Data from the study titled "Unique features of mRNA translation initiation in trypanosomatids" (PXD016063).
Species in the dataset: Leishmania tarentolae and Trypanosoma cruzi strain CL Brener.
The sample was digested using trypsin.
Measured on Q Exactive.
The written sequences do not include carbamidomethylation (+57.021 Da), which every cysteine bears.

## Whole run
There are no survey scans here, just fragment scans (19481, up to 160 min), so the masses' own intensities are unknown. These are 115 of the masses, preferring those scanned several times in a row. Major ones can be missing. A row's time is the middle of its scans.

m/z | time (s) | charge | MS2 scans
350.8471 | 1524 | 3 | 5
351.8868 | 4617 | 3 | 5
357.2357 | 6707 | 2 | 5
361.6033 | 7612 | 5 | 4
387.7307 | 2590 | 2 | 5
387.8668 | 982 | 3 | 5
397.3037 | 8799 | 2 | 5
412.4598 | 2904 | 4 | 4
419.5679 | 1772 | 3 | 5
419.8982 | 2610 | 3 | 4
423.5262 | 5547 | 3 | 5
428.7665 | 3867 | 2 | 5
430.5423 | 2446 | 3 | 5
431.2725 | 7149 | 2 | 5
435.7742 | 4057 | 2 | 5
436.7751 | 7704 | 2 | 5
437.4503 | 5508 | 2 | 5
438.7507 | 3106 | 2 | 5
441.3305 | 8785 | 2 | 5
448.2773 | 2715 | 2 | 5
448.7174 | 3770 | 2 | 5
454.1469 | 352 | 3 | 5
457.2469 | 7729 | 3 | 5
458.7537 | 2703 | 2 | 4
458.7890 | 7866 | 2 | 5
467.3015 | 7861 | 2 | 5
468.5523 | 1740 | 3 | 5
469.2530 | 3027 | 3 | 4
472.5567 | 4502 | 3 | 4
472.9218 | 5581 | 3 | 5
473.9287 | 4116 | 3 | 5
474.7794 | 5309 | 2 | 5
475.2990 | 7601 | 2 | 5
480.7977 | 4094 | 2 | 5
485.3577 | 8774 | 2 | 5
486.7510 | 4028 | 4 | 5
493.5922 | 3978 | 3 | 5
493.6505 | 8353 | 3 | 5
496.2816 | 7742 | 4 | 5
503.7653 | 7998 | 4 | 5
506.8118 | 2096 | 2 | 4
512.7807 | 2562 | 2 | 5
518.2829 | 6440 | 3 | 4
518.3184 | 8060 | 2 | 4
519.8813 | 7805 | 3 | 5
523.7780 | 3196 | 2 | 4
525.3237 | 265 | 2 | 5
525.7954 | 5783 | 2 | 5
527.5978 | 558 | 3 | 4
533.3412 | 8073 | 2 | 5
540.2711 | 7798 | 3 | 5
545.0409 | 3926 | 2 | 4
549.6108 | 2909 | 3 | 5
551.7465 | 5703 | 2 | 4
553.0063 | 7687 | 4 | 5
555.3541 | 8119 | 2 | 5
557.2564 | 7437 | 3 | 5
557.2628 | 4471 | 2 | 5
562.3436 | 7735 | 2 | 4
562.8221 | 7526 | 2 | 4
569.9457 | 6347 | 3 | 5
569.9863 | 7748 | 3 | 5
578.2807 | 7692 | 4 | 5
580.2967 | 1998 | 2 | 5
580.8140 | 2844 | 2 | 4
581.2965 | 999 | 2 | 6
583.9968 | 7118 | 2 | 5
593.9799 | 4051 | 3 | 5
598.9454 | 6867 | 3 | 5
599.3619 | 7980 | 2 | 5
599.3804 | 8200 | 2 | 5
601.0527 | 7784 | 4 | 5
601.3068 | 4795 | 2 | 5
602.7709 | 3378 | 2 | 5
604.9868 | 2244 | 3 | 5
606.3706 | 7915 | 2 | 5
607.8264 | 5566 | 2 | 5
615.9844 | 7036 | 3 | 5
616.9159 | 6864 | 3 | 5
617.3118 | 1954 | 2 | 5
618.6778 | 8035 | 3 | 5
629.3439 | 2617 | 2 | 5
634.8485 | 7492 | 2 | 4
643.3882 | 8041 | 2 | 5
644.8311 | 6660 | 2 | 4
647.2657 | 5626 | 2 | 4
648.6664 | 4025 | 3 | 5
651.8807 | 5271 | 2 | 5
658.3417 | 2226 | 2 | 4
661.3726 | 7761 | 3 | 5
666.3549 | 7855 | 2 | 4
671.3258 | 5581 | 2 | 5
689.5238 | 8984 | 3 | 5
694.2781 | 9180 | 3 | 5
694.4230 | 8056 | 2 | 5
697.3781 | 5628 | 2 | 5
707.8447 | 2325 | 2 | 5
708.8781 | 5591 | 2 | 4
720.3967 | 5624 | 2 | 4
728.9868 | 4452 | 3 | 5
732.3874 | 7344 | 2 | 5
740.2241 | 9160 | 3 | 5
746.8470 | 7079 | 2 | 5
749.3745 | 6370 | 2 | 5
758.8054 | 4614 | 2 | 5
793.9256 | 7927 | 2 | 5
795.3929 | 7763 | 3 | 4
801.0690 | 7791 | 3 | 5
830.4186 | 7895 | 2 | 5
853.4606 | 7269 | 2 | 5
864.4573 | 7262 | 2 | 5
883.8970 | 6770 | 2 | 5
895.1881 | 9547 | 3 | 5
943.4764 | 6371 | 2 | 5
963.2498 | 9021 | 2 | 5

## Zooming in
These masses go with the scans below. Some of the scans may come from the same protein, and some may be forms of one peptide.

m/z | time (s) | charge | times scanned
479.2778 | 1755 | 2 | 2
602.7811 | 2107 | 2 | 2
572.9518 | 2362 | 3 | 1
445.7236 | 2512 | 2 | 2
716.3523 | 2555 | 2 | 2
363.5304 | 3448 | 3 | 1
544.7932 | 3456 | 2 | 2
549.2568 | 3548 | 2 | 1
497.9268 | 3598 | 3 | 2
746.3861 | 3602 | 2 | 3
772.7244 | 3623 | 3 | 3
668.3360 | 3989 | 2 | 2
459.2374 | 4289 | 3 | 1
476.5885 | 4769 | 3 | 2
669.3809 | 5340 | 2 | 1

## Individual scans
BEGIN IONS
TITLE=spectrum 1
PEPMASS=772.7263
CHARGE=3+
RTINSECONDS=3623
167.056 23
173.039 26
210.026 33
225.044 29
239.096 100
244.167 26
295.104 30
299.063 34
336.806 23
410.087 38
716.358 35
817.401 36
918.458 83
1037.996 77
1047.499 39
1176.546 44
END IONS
Explained peaks:
mz,ion
244.167,y2 +PK
716.358,y6
817.401,y7 +T
918.458,y8 +T
1047.499,y9 +E
1176.546,y10 +E
1037.996,y18 2+
Candidate peptides:
  IKEEQEKAALEETTQTDQPK 0.90
From: RRM domain-containing protein (Tc00.1047053508689.20, Q4CUG4, Trypanosoma cruzi)

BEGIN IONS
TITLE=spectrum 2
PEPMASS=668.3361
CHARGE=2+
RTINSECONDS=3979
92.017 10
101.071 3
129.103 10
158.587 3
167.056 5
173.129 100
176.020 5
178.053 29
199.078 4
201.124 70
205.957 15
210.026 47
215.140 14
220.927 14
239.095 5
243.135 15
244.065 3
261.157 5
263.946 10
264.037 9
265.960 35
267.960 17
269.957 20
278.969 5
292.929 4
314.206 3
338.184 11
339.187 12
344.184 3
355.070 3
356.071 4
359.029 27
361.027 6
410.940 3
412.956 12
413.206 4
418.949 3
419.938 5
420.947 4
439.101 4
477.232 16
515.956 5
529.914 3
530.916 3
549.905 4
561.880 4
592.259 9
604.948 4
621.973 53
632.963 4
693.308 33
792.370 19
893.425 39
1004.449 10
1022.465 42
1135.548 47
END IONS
Explained peaks:
mz,ion
261.157,y2 +NK
477.232,y4 +SE
592.259,y5 +D
693.308,y6 +T
792.370,y7 +V
893.425,y8 +T
1022.465,y9 +E
1135.548,y10 +I
201.124,b2 +TV
314.206,b3 +I
129.103,y1-H2O
1004.449,y9-H2O
173.129,a2
215.140,IE-CO internal
243.135,IE internal
344.184,IET internal
Candidate peptides:
  TVIETVTDSENK 0.99
From: RRM domain-containing protein (Tc00.1047053508689.20, Q4CUG4, Trypanosoma cruzi)

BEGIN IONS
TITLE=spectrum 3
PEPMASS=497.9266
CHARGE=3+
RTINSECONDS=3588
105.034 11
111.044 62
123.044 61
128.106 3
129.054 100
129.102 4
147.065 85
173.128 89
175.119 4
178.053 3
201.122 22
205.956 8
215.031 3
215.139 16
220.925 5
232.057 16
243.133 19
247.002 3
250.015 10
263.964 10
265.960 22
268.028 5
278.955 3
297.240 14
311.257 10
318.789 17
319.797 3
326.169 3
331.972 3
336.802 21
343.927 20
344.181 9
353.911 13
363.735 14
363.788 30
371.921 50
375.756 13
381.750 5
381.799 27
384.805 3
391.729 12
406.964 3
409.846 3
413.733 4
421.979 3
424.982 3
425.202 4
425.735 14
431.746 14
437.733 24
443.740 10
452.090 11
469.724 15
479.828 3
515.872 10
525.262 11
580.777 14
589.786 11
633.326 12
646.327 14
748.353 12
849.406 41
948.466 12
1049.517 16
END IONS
Compared with scan 2, this peptide measures about 156.10 Da heavier. Shared peaks include that scan's b2. Shifted by that mass: scan 2's y4 to 633.326 (y5 here), y5 to 748.353 (y6 here), y6 to 849.406 (y7 here), y7 to 948.466 (y8 here), y8 to 1049.517 (y9 here).
Explained peaks:
mz,ion
175.119,y1 +R
633.326,y5
748.353,y6 +D
849.406,y7 +T
425.202,y7 2+
948.466,y8 +V
1049.517,y9 +T
525.262,y9 2+
589.786,y10 2+ +E
646.327,y11 2+ +I
201.122,b2 +TV
580.777,y10-H2O 2+
173.128,a2
326.169,IET-H2O internal
344.181,IET internal
Candidate peptides:
  TVIETVTDSENKR 0.99
From: RRM domain-containing protein (Tc00.1047053508689.20, Q4CUG4, Trypanosoma cruzi)

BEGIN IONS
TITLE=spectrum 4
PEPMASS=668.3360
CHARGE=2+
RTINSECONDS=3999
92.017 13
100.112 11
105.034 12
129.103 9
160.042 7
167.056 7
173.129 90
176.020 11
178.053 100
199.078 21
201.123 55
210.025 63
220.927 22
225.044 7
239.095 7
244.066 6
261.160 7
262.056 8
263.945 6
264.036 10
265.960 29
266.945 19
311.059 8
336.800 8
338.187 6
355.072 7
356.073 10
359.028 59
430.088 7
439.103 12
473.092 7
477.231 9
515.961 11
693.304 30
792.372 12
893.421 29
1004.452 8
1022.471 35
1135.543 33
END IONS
Same precursor as scan 2 and at about the same time. The peaks in common include that scan's b2, y4, y6, y7, y8, y9 and y10.
Explained peaks:
mz,ion
477.231,y4
693.304,y6 +TD
792.372,y7 +V
893.421,y8 +T
1022.471,y9 +E
1135.543,y10 +I
201.123,b2 +TV
129.103,y1-H2O
1004.452,y9-H2O
173.129,a2
Candidate peptides:
  TVIETVTDSENK 0.99
From: RRM domain-containing protein (Tc00.1047053508689.20, Q4CUG4, Trypanosoma cruzi)

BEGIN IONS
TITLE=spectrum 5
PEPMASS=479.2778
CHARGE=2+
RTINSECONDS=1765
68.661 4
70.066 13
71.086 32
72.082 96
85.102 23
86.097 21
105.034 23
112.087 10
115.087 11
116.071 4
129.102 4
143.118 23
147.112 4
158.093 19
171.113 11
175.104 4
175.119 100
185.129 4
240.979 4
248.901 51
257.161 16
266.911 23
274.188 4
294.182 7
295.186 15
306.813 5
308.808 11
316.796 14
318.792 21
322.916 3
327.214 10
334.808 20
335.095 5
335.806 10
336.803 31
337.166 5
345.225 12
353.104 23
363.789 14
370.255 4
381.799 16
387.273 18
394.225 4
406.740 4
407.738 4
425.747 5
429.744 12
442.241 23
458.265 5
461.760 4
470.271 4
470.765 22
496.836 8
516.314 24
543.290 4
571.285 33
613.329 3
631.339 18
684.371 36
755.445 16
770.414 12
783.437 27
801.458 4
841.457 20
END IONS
Explained peaks:
mz,ion
175.119,y1 +R
274.188,y2 +V
387.273,y3 +I
516.314,y4 +E
631.339,y5 +D
394.225,y6 2+ +R
429.744,y7 2+ +A
171.113,b2 +VA
327.214,b3 +R
442.241,b4 +D
571.285,b5 +E
684.371,b6 +I
783.437,b7 +V
158.093,y1-NH3
257.161,y2-NH3
613.329,y5-H2O
770.414,y6-NH3
841.457,y7-NH3
143.118,a2
543.290,a5
755.445,a7
470.271,precursor-H2O 2+
470.765,precursor-NH3 2+
72.082,imm V
86.097,imm L/I
112.087,imm R-NH3
Candidate peptides:
  VARDEIVR 0.99
From: RRM domain-containing protein (Tc00.1047053508689.20, Q4CUG4, Trypanosoma cruzi)

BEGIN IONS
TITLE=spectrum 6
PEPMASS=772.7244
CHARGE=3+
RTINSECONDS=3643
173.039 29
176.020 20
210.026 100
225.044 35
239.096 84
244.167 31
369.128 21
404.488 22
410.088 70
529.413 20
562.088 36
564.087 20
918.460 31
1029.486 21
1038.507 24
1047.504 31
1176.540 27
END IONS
The same precursor as scan 1 and at about the same time. Recurring here: scan 1's y2, y8, y9 and y10.
Explained peaks:
mz,ion
244.167,y2 +PK
918.460,y8
1047.504,y9 +E
1176.540,y10 +E
1029.486,y9-H2O
Candidate peptides:
  IKEEQEKAALEETTQTDQPK 0.60
From: RRM domain-containing protein (Tc00.1047053508689.20, Q4CUG4, Trypanosoma cruzi), if the peptide is right

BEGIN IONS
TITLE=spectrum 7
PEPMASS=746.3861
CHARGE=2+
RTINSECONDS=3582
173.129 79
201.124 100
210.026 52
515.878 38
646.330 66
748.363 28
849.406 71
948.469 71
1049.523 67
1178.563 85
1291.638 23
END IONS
Same neutral mass as scan 3, at another charge and at about the same time. Recurring here: that scan's b2, y6, y7, y8, y9 and y11 2+.
Explained peaks:
mz,ion
748.363,y6
849.406,y7 +T
948.469,y8 +V
1049.523,y9 +T
1178.563,y10 +E
1291.638,y11 +I
646.330,y11 2+
201.124,b2 +TV
173.129,a2
Candidate peptides:
  TVIETVTDSENKR 0.99
From: RRM domain-containing protein (Tc00.1047053508689.20, Q4CUG4, Trypanosoma cruzi)

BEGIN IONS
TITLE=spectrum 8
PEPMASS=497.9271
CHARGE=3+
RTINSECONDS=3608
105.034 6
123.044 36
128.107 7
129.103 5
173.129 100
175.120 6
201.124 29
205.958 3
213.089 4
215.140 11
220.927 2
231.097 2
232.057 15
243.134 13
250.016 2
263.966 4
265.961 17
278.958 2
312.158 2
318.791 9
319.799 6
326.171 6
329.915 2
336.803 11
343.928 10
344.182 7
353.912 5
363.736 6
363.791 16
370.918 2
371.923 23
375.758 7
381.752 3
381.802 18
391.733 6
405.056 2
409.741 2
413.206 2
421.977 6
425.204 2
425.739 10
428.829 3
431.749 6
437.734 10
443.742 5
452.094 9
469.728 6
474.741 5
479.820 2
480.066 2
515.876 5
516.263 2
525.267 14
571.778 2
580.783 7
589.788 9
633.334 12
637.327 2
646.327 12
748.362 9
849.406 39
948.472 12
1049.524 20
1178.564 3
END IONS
The same precursor as scan 3 and at about the same time. Shared peaks include scan 3's y6, y7, y7 2+, y8, y9, y9 2+, y10 2+ and y11 2+.
Explained peaks:
mz,ion
175.120,y1 +R
633.334,y5
748.362,y6 +D
849.406,y7 +T
425.204,y7 2+
948.472,y8 +V
474.741,y8 2+
1049.524,y9 +T
525.267,y9 2+
1178.564,y10 +E
589.788,y10 2+
646.327,y11 2+ +I
201.124,b2 +TV
516.263,y9-H2O 2+
580.783,y10-H2O 2+
637.327,y11-H2O 2+
173.129,a2
213.089,ET-H2O internal
215.140,IE-CO internal
231.097,ET internal
243.134,IE internal
326.171,IET-H2O internal
344.182,IET internal
Candidate peptides:
  TVIETVTDSENKR 0.99
From: RRM domain-containing protein (Tc00.1047053508689.20, Q4CUG4, Trypanosoma cruzi)

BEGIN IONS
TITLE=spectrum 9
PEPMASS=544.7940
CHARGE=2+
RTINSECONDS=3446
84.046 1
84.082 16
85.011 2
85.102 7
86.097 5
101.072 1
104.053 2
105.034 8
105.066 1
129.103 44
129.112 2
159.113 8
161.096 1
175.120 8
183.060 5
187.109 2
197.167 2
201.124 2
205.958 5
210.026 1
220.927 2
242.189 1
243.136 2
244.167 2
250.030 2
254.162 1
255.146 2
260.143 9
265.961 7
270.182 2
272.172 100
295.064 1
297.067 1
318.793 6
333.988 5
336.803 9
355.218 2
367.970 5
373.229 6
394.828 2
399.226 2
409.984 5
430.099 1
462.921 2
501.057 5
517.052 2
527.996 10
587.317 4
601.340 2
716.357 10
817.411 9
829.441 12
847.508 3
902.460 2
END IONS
Explained peaks:
mz,ion
175.120,y1 +R
272.172,y2 +P
587.317,y5 +VTD
716.357,y6 +E
829.441,y7 +I
260.143,b2 +MK
373.229,b3 +I
601.340,b5 +EV
817.411,b7 +TD
254.162,y2-H2O
255.146,y2-NH3
355.218,b3-H2O
201.124,VT internal
242.189,KI internal
243.136,IE internal
84.046,imm E-H2O
84.082,imm K-NH3
86.097,imm L/I
104.053,imm M
Candidate peptides:
  MKIEVTDPR 0.99
From: RRM domain-containing protein (Tc00.1047053508689.20, Q4CUG4, Trypanosoma cruzi)

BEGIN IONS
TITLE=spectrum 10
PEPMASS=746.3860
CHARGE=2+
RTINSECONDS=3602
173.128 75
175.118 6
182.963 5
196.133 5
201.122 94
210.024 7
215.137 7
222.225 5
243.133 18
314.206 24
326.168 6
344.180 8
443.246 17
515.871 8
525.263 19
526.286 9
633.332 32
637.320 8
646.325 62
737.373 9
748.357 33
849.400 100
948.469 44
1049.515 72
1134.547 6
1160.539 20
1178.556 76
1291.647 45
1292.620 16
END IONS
The same precursor as scan 7 and at about the same time. Recurring here: scan 7's b2, y6, y7, y8, y9, y10, y11 and y11 2+.
Explained peaks:
mz,ion
175.118,y1 +R
633.332,y5
748.357,y6 +D
849.400,y7 +T
948.469,y8 +V
1049.515,y9 +T
525.263,y9 2+
1178.556,y10 +E
1291.647,y11 +I
646.325,y11 2+
201.122,b2 +TV
314.206,b3 +I
443.246,b4 +E
1160.539,y10-H2O
637.320,y11-H2O 2+
526.286,b5-H2O
173.128,a2
737.373,precursor-H2O 2+
215.137,IE-CO internal
243.133,IE internal
326.168,IET-H2O internal
344.180,IET internal
Candidate peptides:
  TVIETVTDSENKR 0.99
From: RRM domain-containing protein (Tc00.1047053508689.20, Q4CUG4, Trypanosoma cruzi)

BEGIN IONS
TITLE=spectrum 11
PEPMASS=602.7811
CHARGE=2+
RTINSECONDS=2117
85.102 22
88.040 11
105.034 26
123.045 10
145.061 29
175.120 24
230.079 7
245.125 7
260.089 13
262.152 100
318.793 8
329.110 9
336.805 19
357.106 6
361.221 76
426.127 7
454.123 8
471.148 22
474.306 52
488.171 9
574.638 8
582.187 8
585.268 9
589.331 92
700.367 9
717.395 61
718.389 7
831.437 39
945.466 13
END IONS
Explained peaks:
mz,ion
175.120,y1 +R
262.152,y2 +S
361.221,y3 +V
474.306,y4 +L
589.331,y5 +D
717.395,y6 +Q
831.437,y7 +N
145.061,b2 +SG
260.089,b3 +D
488.171,b5 +NN
245.125,y2-NH3
700.367,y6-NH3
357.106,b4-NH3
471.148,b5-NH3
230.079,DN internal
88.040,imm D
Candidate peptides:
  SGDNNQDLVSR 0.99
From: RRM domain-containing protein (Tc00.1047053508689.20, Q4CUG4, Trypanosoma cruzi)

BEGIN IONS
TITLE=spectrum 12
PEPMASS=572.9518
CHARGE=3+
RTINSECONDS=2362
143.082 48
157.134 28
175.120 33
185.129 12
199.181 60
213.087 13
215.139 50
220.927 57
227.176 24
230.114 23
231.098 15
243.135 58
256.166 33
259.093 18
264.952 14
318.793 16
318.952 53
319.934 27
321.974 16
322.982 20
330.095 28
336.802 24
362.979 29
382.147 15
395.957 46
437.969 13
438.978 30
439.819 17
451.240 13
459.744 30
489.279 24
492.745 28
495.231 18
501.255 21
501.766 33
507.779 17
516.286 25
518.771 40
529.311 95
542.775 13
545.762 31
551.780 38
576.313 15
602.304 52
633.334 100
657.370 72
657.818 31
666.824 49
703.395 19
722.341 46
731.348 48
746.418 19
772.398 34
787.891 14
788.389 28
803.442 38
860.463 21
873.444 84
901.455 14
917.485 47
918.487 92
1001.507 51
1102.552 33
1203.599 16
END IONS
Explained peaks:
mz,ion
175.120,y1 +R
529.311,y4 +PKE
657.370,y5 +Q
772.398,y6 +D
873.444,y7 +T
1001.507,y8 +Q
501.255,y8 2+
1102.552,y9 +T
551.780,y9 2+
1203.599,y10 +T
602.304,y10 2+
666.824,y11 2+ +E
731.348,y12 2+ +E
787.891,y13 2+ +L
143.082,b2 +AA
256.166,b3 +L
492.745,y8-NH3 2+
542.775,y9-H2O 2+
657.818,y11-H2O 2+
722.341,y12-H2O 2+
Candidate peptides:
  AALEETTQTDQPKER 0.99
From: RRM domain-containing protein (Tc00.1047053508689.20, Q4CUG4, Trypanosoma cruzi)

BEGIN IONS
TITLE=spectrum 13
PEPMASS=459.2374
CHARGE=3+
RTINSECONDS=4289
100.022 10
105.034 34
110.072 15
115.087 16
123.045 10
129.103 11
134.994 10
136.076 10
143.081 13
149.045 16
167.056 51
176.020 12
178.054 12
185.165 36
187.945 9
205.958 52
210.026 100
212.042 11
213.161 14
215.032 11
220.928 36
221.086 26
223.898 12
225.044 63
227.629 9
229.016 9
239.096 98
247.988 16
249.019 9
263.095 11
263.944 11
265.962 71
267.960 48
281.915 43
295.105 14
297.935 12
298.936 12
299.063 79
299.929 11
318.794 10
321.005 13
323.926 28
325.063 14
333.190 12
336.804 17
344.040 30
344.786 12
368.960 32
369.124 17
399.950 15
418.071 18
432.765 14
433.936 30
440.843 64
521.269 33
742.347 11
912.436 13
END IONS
Explained peaks:
mz,ion
333.190,y3 +TGR
521.269,y5 +ST
912.436,y8 +DYL
143.081,b2 +AA
742.347,b7
115.087,a2
110.072,imm H
136.076,imm Y
Candidate peptides:
  AAALHDYLSTTGR 0.65
From: tRNA ligase phosphodiesterase domain-containing protein (C4B63_211g35, A0A2V2UKK7, Trypanosoma cruzi), if the peptide is right

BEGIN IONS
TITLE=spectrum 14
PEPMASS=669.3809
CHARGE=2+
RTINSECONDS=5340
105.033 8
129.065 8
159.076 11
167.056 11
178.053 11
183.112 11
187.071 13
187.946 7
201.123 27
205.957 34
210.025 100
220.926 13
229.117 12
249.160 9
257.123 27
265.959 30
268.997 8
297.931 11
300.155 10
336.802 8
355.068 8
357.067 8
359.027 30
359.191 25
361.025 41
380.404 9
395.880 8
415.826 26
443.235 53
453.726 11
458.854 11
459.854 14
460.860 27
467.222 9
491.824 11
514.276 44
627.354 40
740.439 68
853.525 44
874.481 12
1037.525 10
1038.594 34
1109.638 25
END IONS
Explained peaks:
mz,ion
443.235,y4
514.276,y5 +A
627.354,y6 +L
740.439,y7 +L
853.525,y8 +I
1038.594,y10 +GQ
1109.638,y11 +A
229.117,b2 +EV
300.155,b3 +A
467.222,b5-H2O
201.123,a2
257.123,AGQ internal
Candidate peptides:
  EVAGQILLAPGNR 0.99
From: Fungal lipase-type domain-containing protein (Tc00.1047053508413.10, Q4D3B4, Trypanosoma cruzi)

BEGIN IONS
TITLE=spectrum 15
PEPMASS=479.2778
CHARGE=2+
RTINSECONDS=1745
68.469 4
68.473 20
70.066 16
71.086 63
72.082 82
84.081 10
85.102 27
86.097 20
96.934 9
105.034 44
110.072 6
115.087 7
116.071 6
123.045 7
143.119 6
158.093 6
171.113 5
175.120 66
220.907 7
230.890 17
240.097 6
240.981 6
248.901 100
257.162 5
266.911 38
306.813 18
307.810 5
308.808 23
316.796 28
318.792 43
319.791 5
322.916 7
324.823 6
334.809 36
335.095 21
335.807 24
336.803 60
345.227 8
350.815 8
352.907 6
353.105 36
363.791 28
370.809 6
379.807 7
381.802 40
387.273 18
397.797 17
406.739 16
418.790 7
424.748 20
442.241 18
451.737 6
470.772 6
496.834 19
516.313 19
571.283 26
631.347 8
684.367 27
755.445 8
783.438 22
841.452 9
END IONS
Same precursor as scan 5 and at about the same time. The peaks in common include scan 5's b4, b5, b6, b7, y1, y3, y4 and y5.
Explained peaks:
mz,ion
175.120,y1 +R
387.273,y3 +IV
516.313,y4 +E
631.347,y5 +D
171.113,b2 +VA
442.241,b4 +RD
571.283,b5 +E
684.367,b6 +I
783.438,b7 +V
158.093,y1-NH3
257.162,y2-NH3
841.452,y7-NH3
143.119,a2
755.445,a7
470.772,precursor-NH3 2+
72.082,imm V
86.097,imm L/I
Candidate peptides:
  VARDEIVR 0.99
From: RRM domain-containing protein (Tc00.1047053508689.20, Q4CUG4, Trypanosoma cruzi)

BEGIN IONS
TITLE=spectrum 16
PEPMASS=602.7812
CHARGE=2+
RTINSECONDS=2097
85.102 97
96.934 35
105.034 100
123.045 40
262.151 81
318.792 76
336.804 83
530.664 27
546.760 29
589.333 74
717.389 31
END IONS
The same precursor as scan 11 and at about the same time. Shared peaks include that scan's y2, y5 and y6.
Explained peaks:
mz,ion
262.151,y2 +SR
589.333,y5 +DLV
717.389,y6 +Q
Candidate peptides:
  SGDNNQDLVSR 0.90
From: RRM domain-containing protein (Tc00.1047053508689.20, Q4CUG4, Trypanosoma cruzi)

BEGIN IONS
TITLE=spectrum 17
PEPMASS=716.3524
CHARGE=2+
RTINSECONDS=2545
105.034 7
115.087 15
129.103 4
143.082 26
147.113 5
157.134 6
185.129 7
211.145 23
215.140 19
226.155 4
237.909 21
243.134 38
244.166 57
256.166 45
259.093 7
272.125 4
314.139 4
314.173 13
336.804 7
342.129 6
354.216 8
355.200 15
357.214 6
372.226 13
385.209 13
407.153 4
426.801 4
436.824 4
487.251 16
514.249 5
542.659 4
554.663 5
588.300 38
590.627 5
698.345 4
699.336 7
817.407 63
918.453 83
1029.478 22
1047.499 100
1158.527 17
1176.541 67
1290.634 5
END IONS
Relative to scan 12, this peptide measures about 285.14 Da lighter. The peaks in common include scan 12's b2 and b3. Moved by the same mass: that scan's y4 to 244.166 (y2 here), y5 to 372.226 (y3 here), y6 to 487.251 (y4 here), y7 to 588.300 (y5 here), y9 to 817.407 (y7 here).
Explained peaks:
mz,ion
147.113,y1 +K
244.166,y2 +P
372.226,y3 +Q
487.251,y4 +D
588.300,y5 +T
817.407,y7 +TQ
918.453,y8 +T
1047.499,y9 +E
1176.541,y10 +E
143.082,b2 +AA
256.166,b3 +L
385.209,b4 +E
514.249,b5 +E
129.103,y1-H2O
226.155,y2-H2O
354.216,y3-H2O
355.200,y3-NH3
699.336,y6-NH3
1029.478,y9-H2O
1158.527,y10-H2O
115.087,a2
357.214,a4
157.134,AL-CO internal
185.129,AL internal
215.140,LE-CO internal
243.134,LE internal
259.093,EE internal
314.173,ALE internal
Candidate peptides:
  AALEETTQTDQPK 0.99
From: RRM domain-containing protein (Tc00.1047053508689.20, Q4CUG4, Trypanosoma cruzi)

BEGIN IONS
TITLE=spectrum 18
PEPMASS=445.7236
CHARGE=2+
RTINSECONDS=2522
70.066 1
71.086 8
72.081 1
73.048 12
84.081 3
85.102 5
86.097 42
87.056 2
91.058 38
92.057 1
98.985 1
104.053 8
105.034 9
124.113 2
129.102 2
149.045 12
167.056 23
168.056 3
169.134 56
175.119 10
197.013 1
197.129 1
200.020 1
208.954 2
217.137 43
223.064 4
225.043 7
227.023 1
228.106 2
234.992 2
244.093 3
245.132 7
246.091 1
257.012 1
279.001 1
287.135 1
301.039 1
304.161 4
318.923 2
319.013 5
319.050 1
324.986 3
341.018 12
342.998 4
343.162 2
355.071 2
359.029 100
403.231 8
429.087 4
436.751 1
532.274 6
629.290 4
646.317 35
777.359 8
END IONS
Explained peaks:
mz,ion
175.119,y1 +R
304.161,y2 +E
403.231,y3 +V
532.274,y4 +E
646.317,y5 +N
777.359,y6 +M
245.132,b2 +LM
287.135,y2-NH3
629.290,y5-NH3
217.137,a2
343.162,NEV internal
72.081,imm V
86.097,imm L/I
87.056,imm N
104.053,imm M
Candidate peptides:
  LMNEVER 0.99
From: RRM domain-containing protein (Tc00.1047053508689.20, Q4CUG4, Trypanosoma cruzi)

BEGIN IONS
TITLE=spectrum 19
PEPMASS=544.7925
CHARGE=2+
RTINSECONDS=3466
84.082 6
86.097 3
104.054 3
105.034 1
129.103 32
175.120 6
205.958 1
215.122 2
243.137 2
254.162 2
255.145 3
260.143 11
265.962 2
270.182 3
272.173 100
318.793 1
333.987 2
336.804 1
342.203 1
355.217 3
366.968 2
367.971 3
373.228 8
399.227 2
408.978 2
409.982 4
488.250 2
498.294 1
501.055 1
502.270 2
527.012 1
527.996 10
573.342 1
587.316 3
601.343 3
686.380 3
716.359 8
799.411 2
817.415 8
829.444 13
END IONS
The same precursor as scan 9 and at about the same time. The peaks in common include scan 9's b3, b5, b7, y1, y2, y5, y6 and y7.
Explained peaks:
mz,ion
175.120,y1 +R
272.173,y2 +P
488.250,y4 +TD
587.316,y5 +V
716.359,y6 +E
829.444,y7 +I
260.143,b2 +MK
373.228,b3 +I
502.270,b4 +E
601.343,b5 +V
817.415,b7 +TD
254.162,y2-H2O
255.145,y2-NH3
355.217,b3-H2O
799.411,b7-H2O
573.342,a5
342.203,IEV internal
84.082,imm K-NH3
86.097,imm L/I
104.054,imm M
Candidate peptides:
  MKIEVTDPR 0.99
From: RRM domain-containing protein (Tc00.1047053508689.20, Q4CUG4, Trypanosoma cruzi)

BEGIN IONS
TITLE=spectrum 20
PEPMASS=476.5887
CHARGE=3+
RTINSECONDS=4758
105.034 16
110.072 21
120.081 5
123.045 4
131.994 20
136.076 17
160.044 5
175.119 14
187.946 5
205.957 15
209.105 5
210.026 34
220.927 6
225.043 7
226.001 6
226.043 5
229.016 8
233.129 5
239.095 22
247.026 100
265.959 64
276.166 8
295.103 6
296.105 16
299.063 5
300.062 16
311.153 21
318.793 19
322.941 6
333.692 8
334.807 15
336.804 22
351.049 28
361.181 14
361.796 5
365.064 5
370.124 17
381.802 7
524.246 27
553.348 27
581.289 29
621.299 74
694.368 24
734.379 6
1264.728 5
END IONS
Explained peaks:
mz,ion
175.119,y1 +R
361.181,y3 +GE
524.246,y4 +Y
621.299,y5 +P
311.153,y5 2+
734.379,y6 +I
581.289,b5
694.368,b6 +L
110.072,imm H
136.076,imm Y
Candidate peptides:
  IMQHALIPYGER 0.99
From: Fungal lipase-type domain-containing protein (Tc00.1047053508413.10, Q4D3B4, Trypanosoma cruzi)

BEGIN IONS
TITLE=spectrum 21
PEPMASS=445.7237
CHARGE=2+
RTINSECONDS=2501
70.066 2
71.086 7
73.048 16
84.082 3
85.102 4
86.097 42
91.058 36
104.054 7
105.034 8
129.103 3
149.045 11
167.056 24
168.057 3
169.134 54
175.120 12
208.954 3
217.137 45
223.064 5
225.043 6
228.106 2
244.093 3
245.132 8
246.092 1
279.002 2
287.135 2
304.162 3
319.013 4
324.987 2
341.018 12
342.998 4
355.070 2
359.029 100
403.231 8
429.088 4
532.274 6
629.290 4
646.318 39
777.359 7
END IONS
The same precursor as scan 18 and at about the same time. Shared peaks include scan 18's b2, y1, y2, y3, y4, y5 and y6.
Explained peaks:
mz,ion
175.120,y1 +R
304.162,y2 +E
403.231,y3 +V
532.274,y4 +E
646.318,y5 +N
777.359,y6 +M
245.132,b2 +LM
287.135,y2-NH3
629.290,y5-NH3
217.137,a2
86.097,imm L/I
104.054,imm M
Candidate peptides:
  LMNEVER 0.99
From: RRM domain-containing protein (Tc00.1047053508689.20, Q4CUG4, Trypanosoma cruzi)

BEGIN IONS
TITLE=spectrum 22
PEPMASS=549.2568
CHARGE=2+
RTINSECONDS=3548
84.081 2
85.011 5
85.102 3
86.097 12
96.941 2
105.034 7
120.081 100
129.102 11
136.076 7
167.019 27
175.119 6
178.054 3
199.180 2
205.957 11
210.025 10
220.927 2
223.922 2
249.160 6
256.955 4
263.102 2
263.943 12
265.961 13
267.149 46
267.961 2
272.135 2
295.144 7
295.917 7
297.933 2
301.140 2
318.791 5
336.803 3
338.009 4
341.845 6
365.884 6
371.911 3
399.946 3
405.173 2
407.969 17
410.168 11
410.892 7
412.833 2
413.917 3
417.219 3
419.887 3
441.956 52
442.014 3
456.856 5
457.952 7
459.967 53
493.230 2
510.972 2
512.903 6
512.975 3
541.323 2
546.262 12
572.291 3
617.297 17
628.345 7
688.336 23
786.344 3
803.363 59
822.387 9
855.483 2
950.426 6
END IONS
Explained peaks:
mz,ion
175.119,y1 +R
417.219,y3 +QN
546.262,y4 +E
617.297,y5 +A
688.336,y6 +A
803.363,y7 +D
950.426,y8 +F
295.144,b2 +FF
410.168,b3 +D
272.135,y2-NH3
267.149,a2
263.102,FD internal
405.173,FDAA internal
120.081,imm F
Candidate peptides:
  FFDAAEQNR 0.99
From: Fungal lipase-type domain-containing protein (Tc00.1047053508413.10, Q4D3B4, Trypanosoma cruzi)

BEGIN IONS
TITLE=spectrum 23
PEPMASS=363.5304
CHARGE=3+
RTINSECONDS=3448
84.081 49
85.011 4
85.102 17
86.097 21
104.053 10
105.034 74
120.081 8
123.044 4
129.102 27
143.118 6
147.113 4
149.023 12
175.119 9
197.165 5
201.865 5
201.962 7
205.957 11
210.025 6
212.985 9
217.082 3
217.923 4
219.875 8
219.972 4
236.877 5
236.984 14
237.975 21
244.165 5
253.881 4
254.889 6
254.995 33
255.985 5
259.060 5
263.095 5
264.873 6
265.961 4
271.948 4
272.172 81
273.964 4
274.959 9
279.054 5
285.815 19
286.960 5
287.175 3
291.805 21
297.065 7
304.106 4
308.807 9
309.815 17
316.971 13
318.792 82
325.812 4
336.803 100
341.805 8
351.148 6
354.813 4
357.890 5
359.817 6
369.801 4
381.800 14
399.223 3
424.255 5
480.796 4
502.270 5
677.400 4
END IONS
Same neutral mass as scan 19, in a different charge state and at about the same time. Shared peaks include that scan's b4, y1 and y2.
Explained peaks:
mz,ion
175.119,y1 +R
272.172,y2 +P
502.270,b4
84.081,imm K-NH3
86.097,imm L/I
104.053,imm M
Candidate peptides:
  MKIEVTDPR 0.90
From: RRM domain-containing protein (Tc00.1047053508689.20, Q4CUG4, Trypanosoma cruzi)

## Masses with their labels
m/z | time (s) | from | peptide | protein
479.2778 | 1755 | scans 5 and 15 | VARDEIVR | RRM domain-containing protein (Q4CUG4)
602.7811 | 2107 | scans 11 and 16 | SGDNNQDLVSR | RRM domain-containing protein (Q4CUG4)
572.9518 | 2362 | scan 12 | AALEETTQTDQPKER | RRM domain-containing protein (Q4CUG4)
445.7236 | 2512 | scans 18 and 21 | LMNEVER | RRM domain-containing protein (Q4CUG4)
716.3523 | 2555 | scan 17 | AALEETTQTDQPK | RRM domain-containing protein (Q4CUG4)
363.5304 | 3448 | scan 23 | MKIEVTDPR | RRM domain-containing protein (Q4CUG4)
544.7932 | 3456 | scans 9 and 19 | MKIEVTDPR | RRM domain-containing protein (Q4CUG4)
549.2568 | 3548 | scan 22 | FFDAAEQNR | Fungal lipase-type domain-containing protein (Q4D3B4)
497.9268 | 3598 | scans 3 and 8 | TVIETVTDSENKR | RRM domain-containing protein (Q4CUG4)
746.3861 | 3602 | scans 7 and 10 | TVIETVTDSENKR | RRM domain-containing protein (Q4CUG4)
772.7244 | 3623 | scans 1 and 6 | IKEEQEKAALEETTQTDQPK | RRM domain-containing protein (Q4CUG4)
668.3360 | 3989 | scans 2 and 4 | TVIETVTDSENK | RRM domain-containing protein (Q4CUG4)
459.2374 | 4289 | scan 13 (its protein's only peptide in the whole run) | AAALHDYLSTTGR (uncertain) | tRNA ligase phosphodiesterase domain-containing protein (A0A2V2UKK7), if the peptide is right (rests on one peptide)
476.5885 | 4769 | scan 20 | IMQHALIPYGER | Fungal lipase-type domain-containing protein (Q4D3B4)
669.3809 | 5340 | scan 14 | EVAGQILLAPGNR | Fungal lipase-type domain-containing protein (Q4D3B4)

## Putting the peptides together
- Scans 1, 2, 3, 4, 5, 7, 8, 9, 10, 11, 12, 15, 16, 17, 18, 19, 21 and 23: 9 peptides of RRM domain-containing protein (Tc00.1047053508689.20, Q4CUG4, Trypanosoma cruzi). These scans cover residues 45-57, 88-98, 115-138 and 145-166 of its 273 residues. Scan 6 may belong here too.
- Scans 14, 20 and 22: 3 peptides of Fungal lipase-type domain-containing protein (Tc00.1047053508413.10, Q4D3B4, Trypanosoma cruzi). These scans cover residues 45-53, 95-107 and 161-172 of its 523 residues.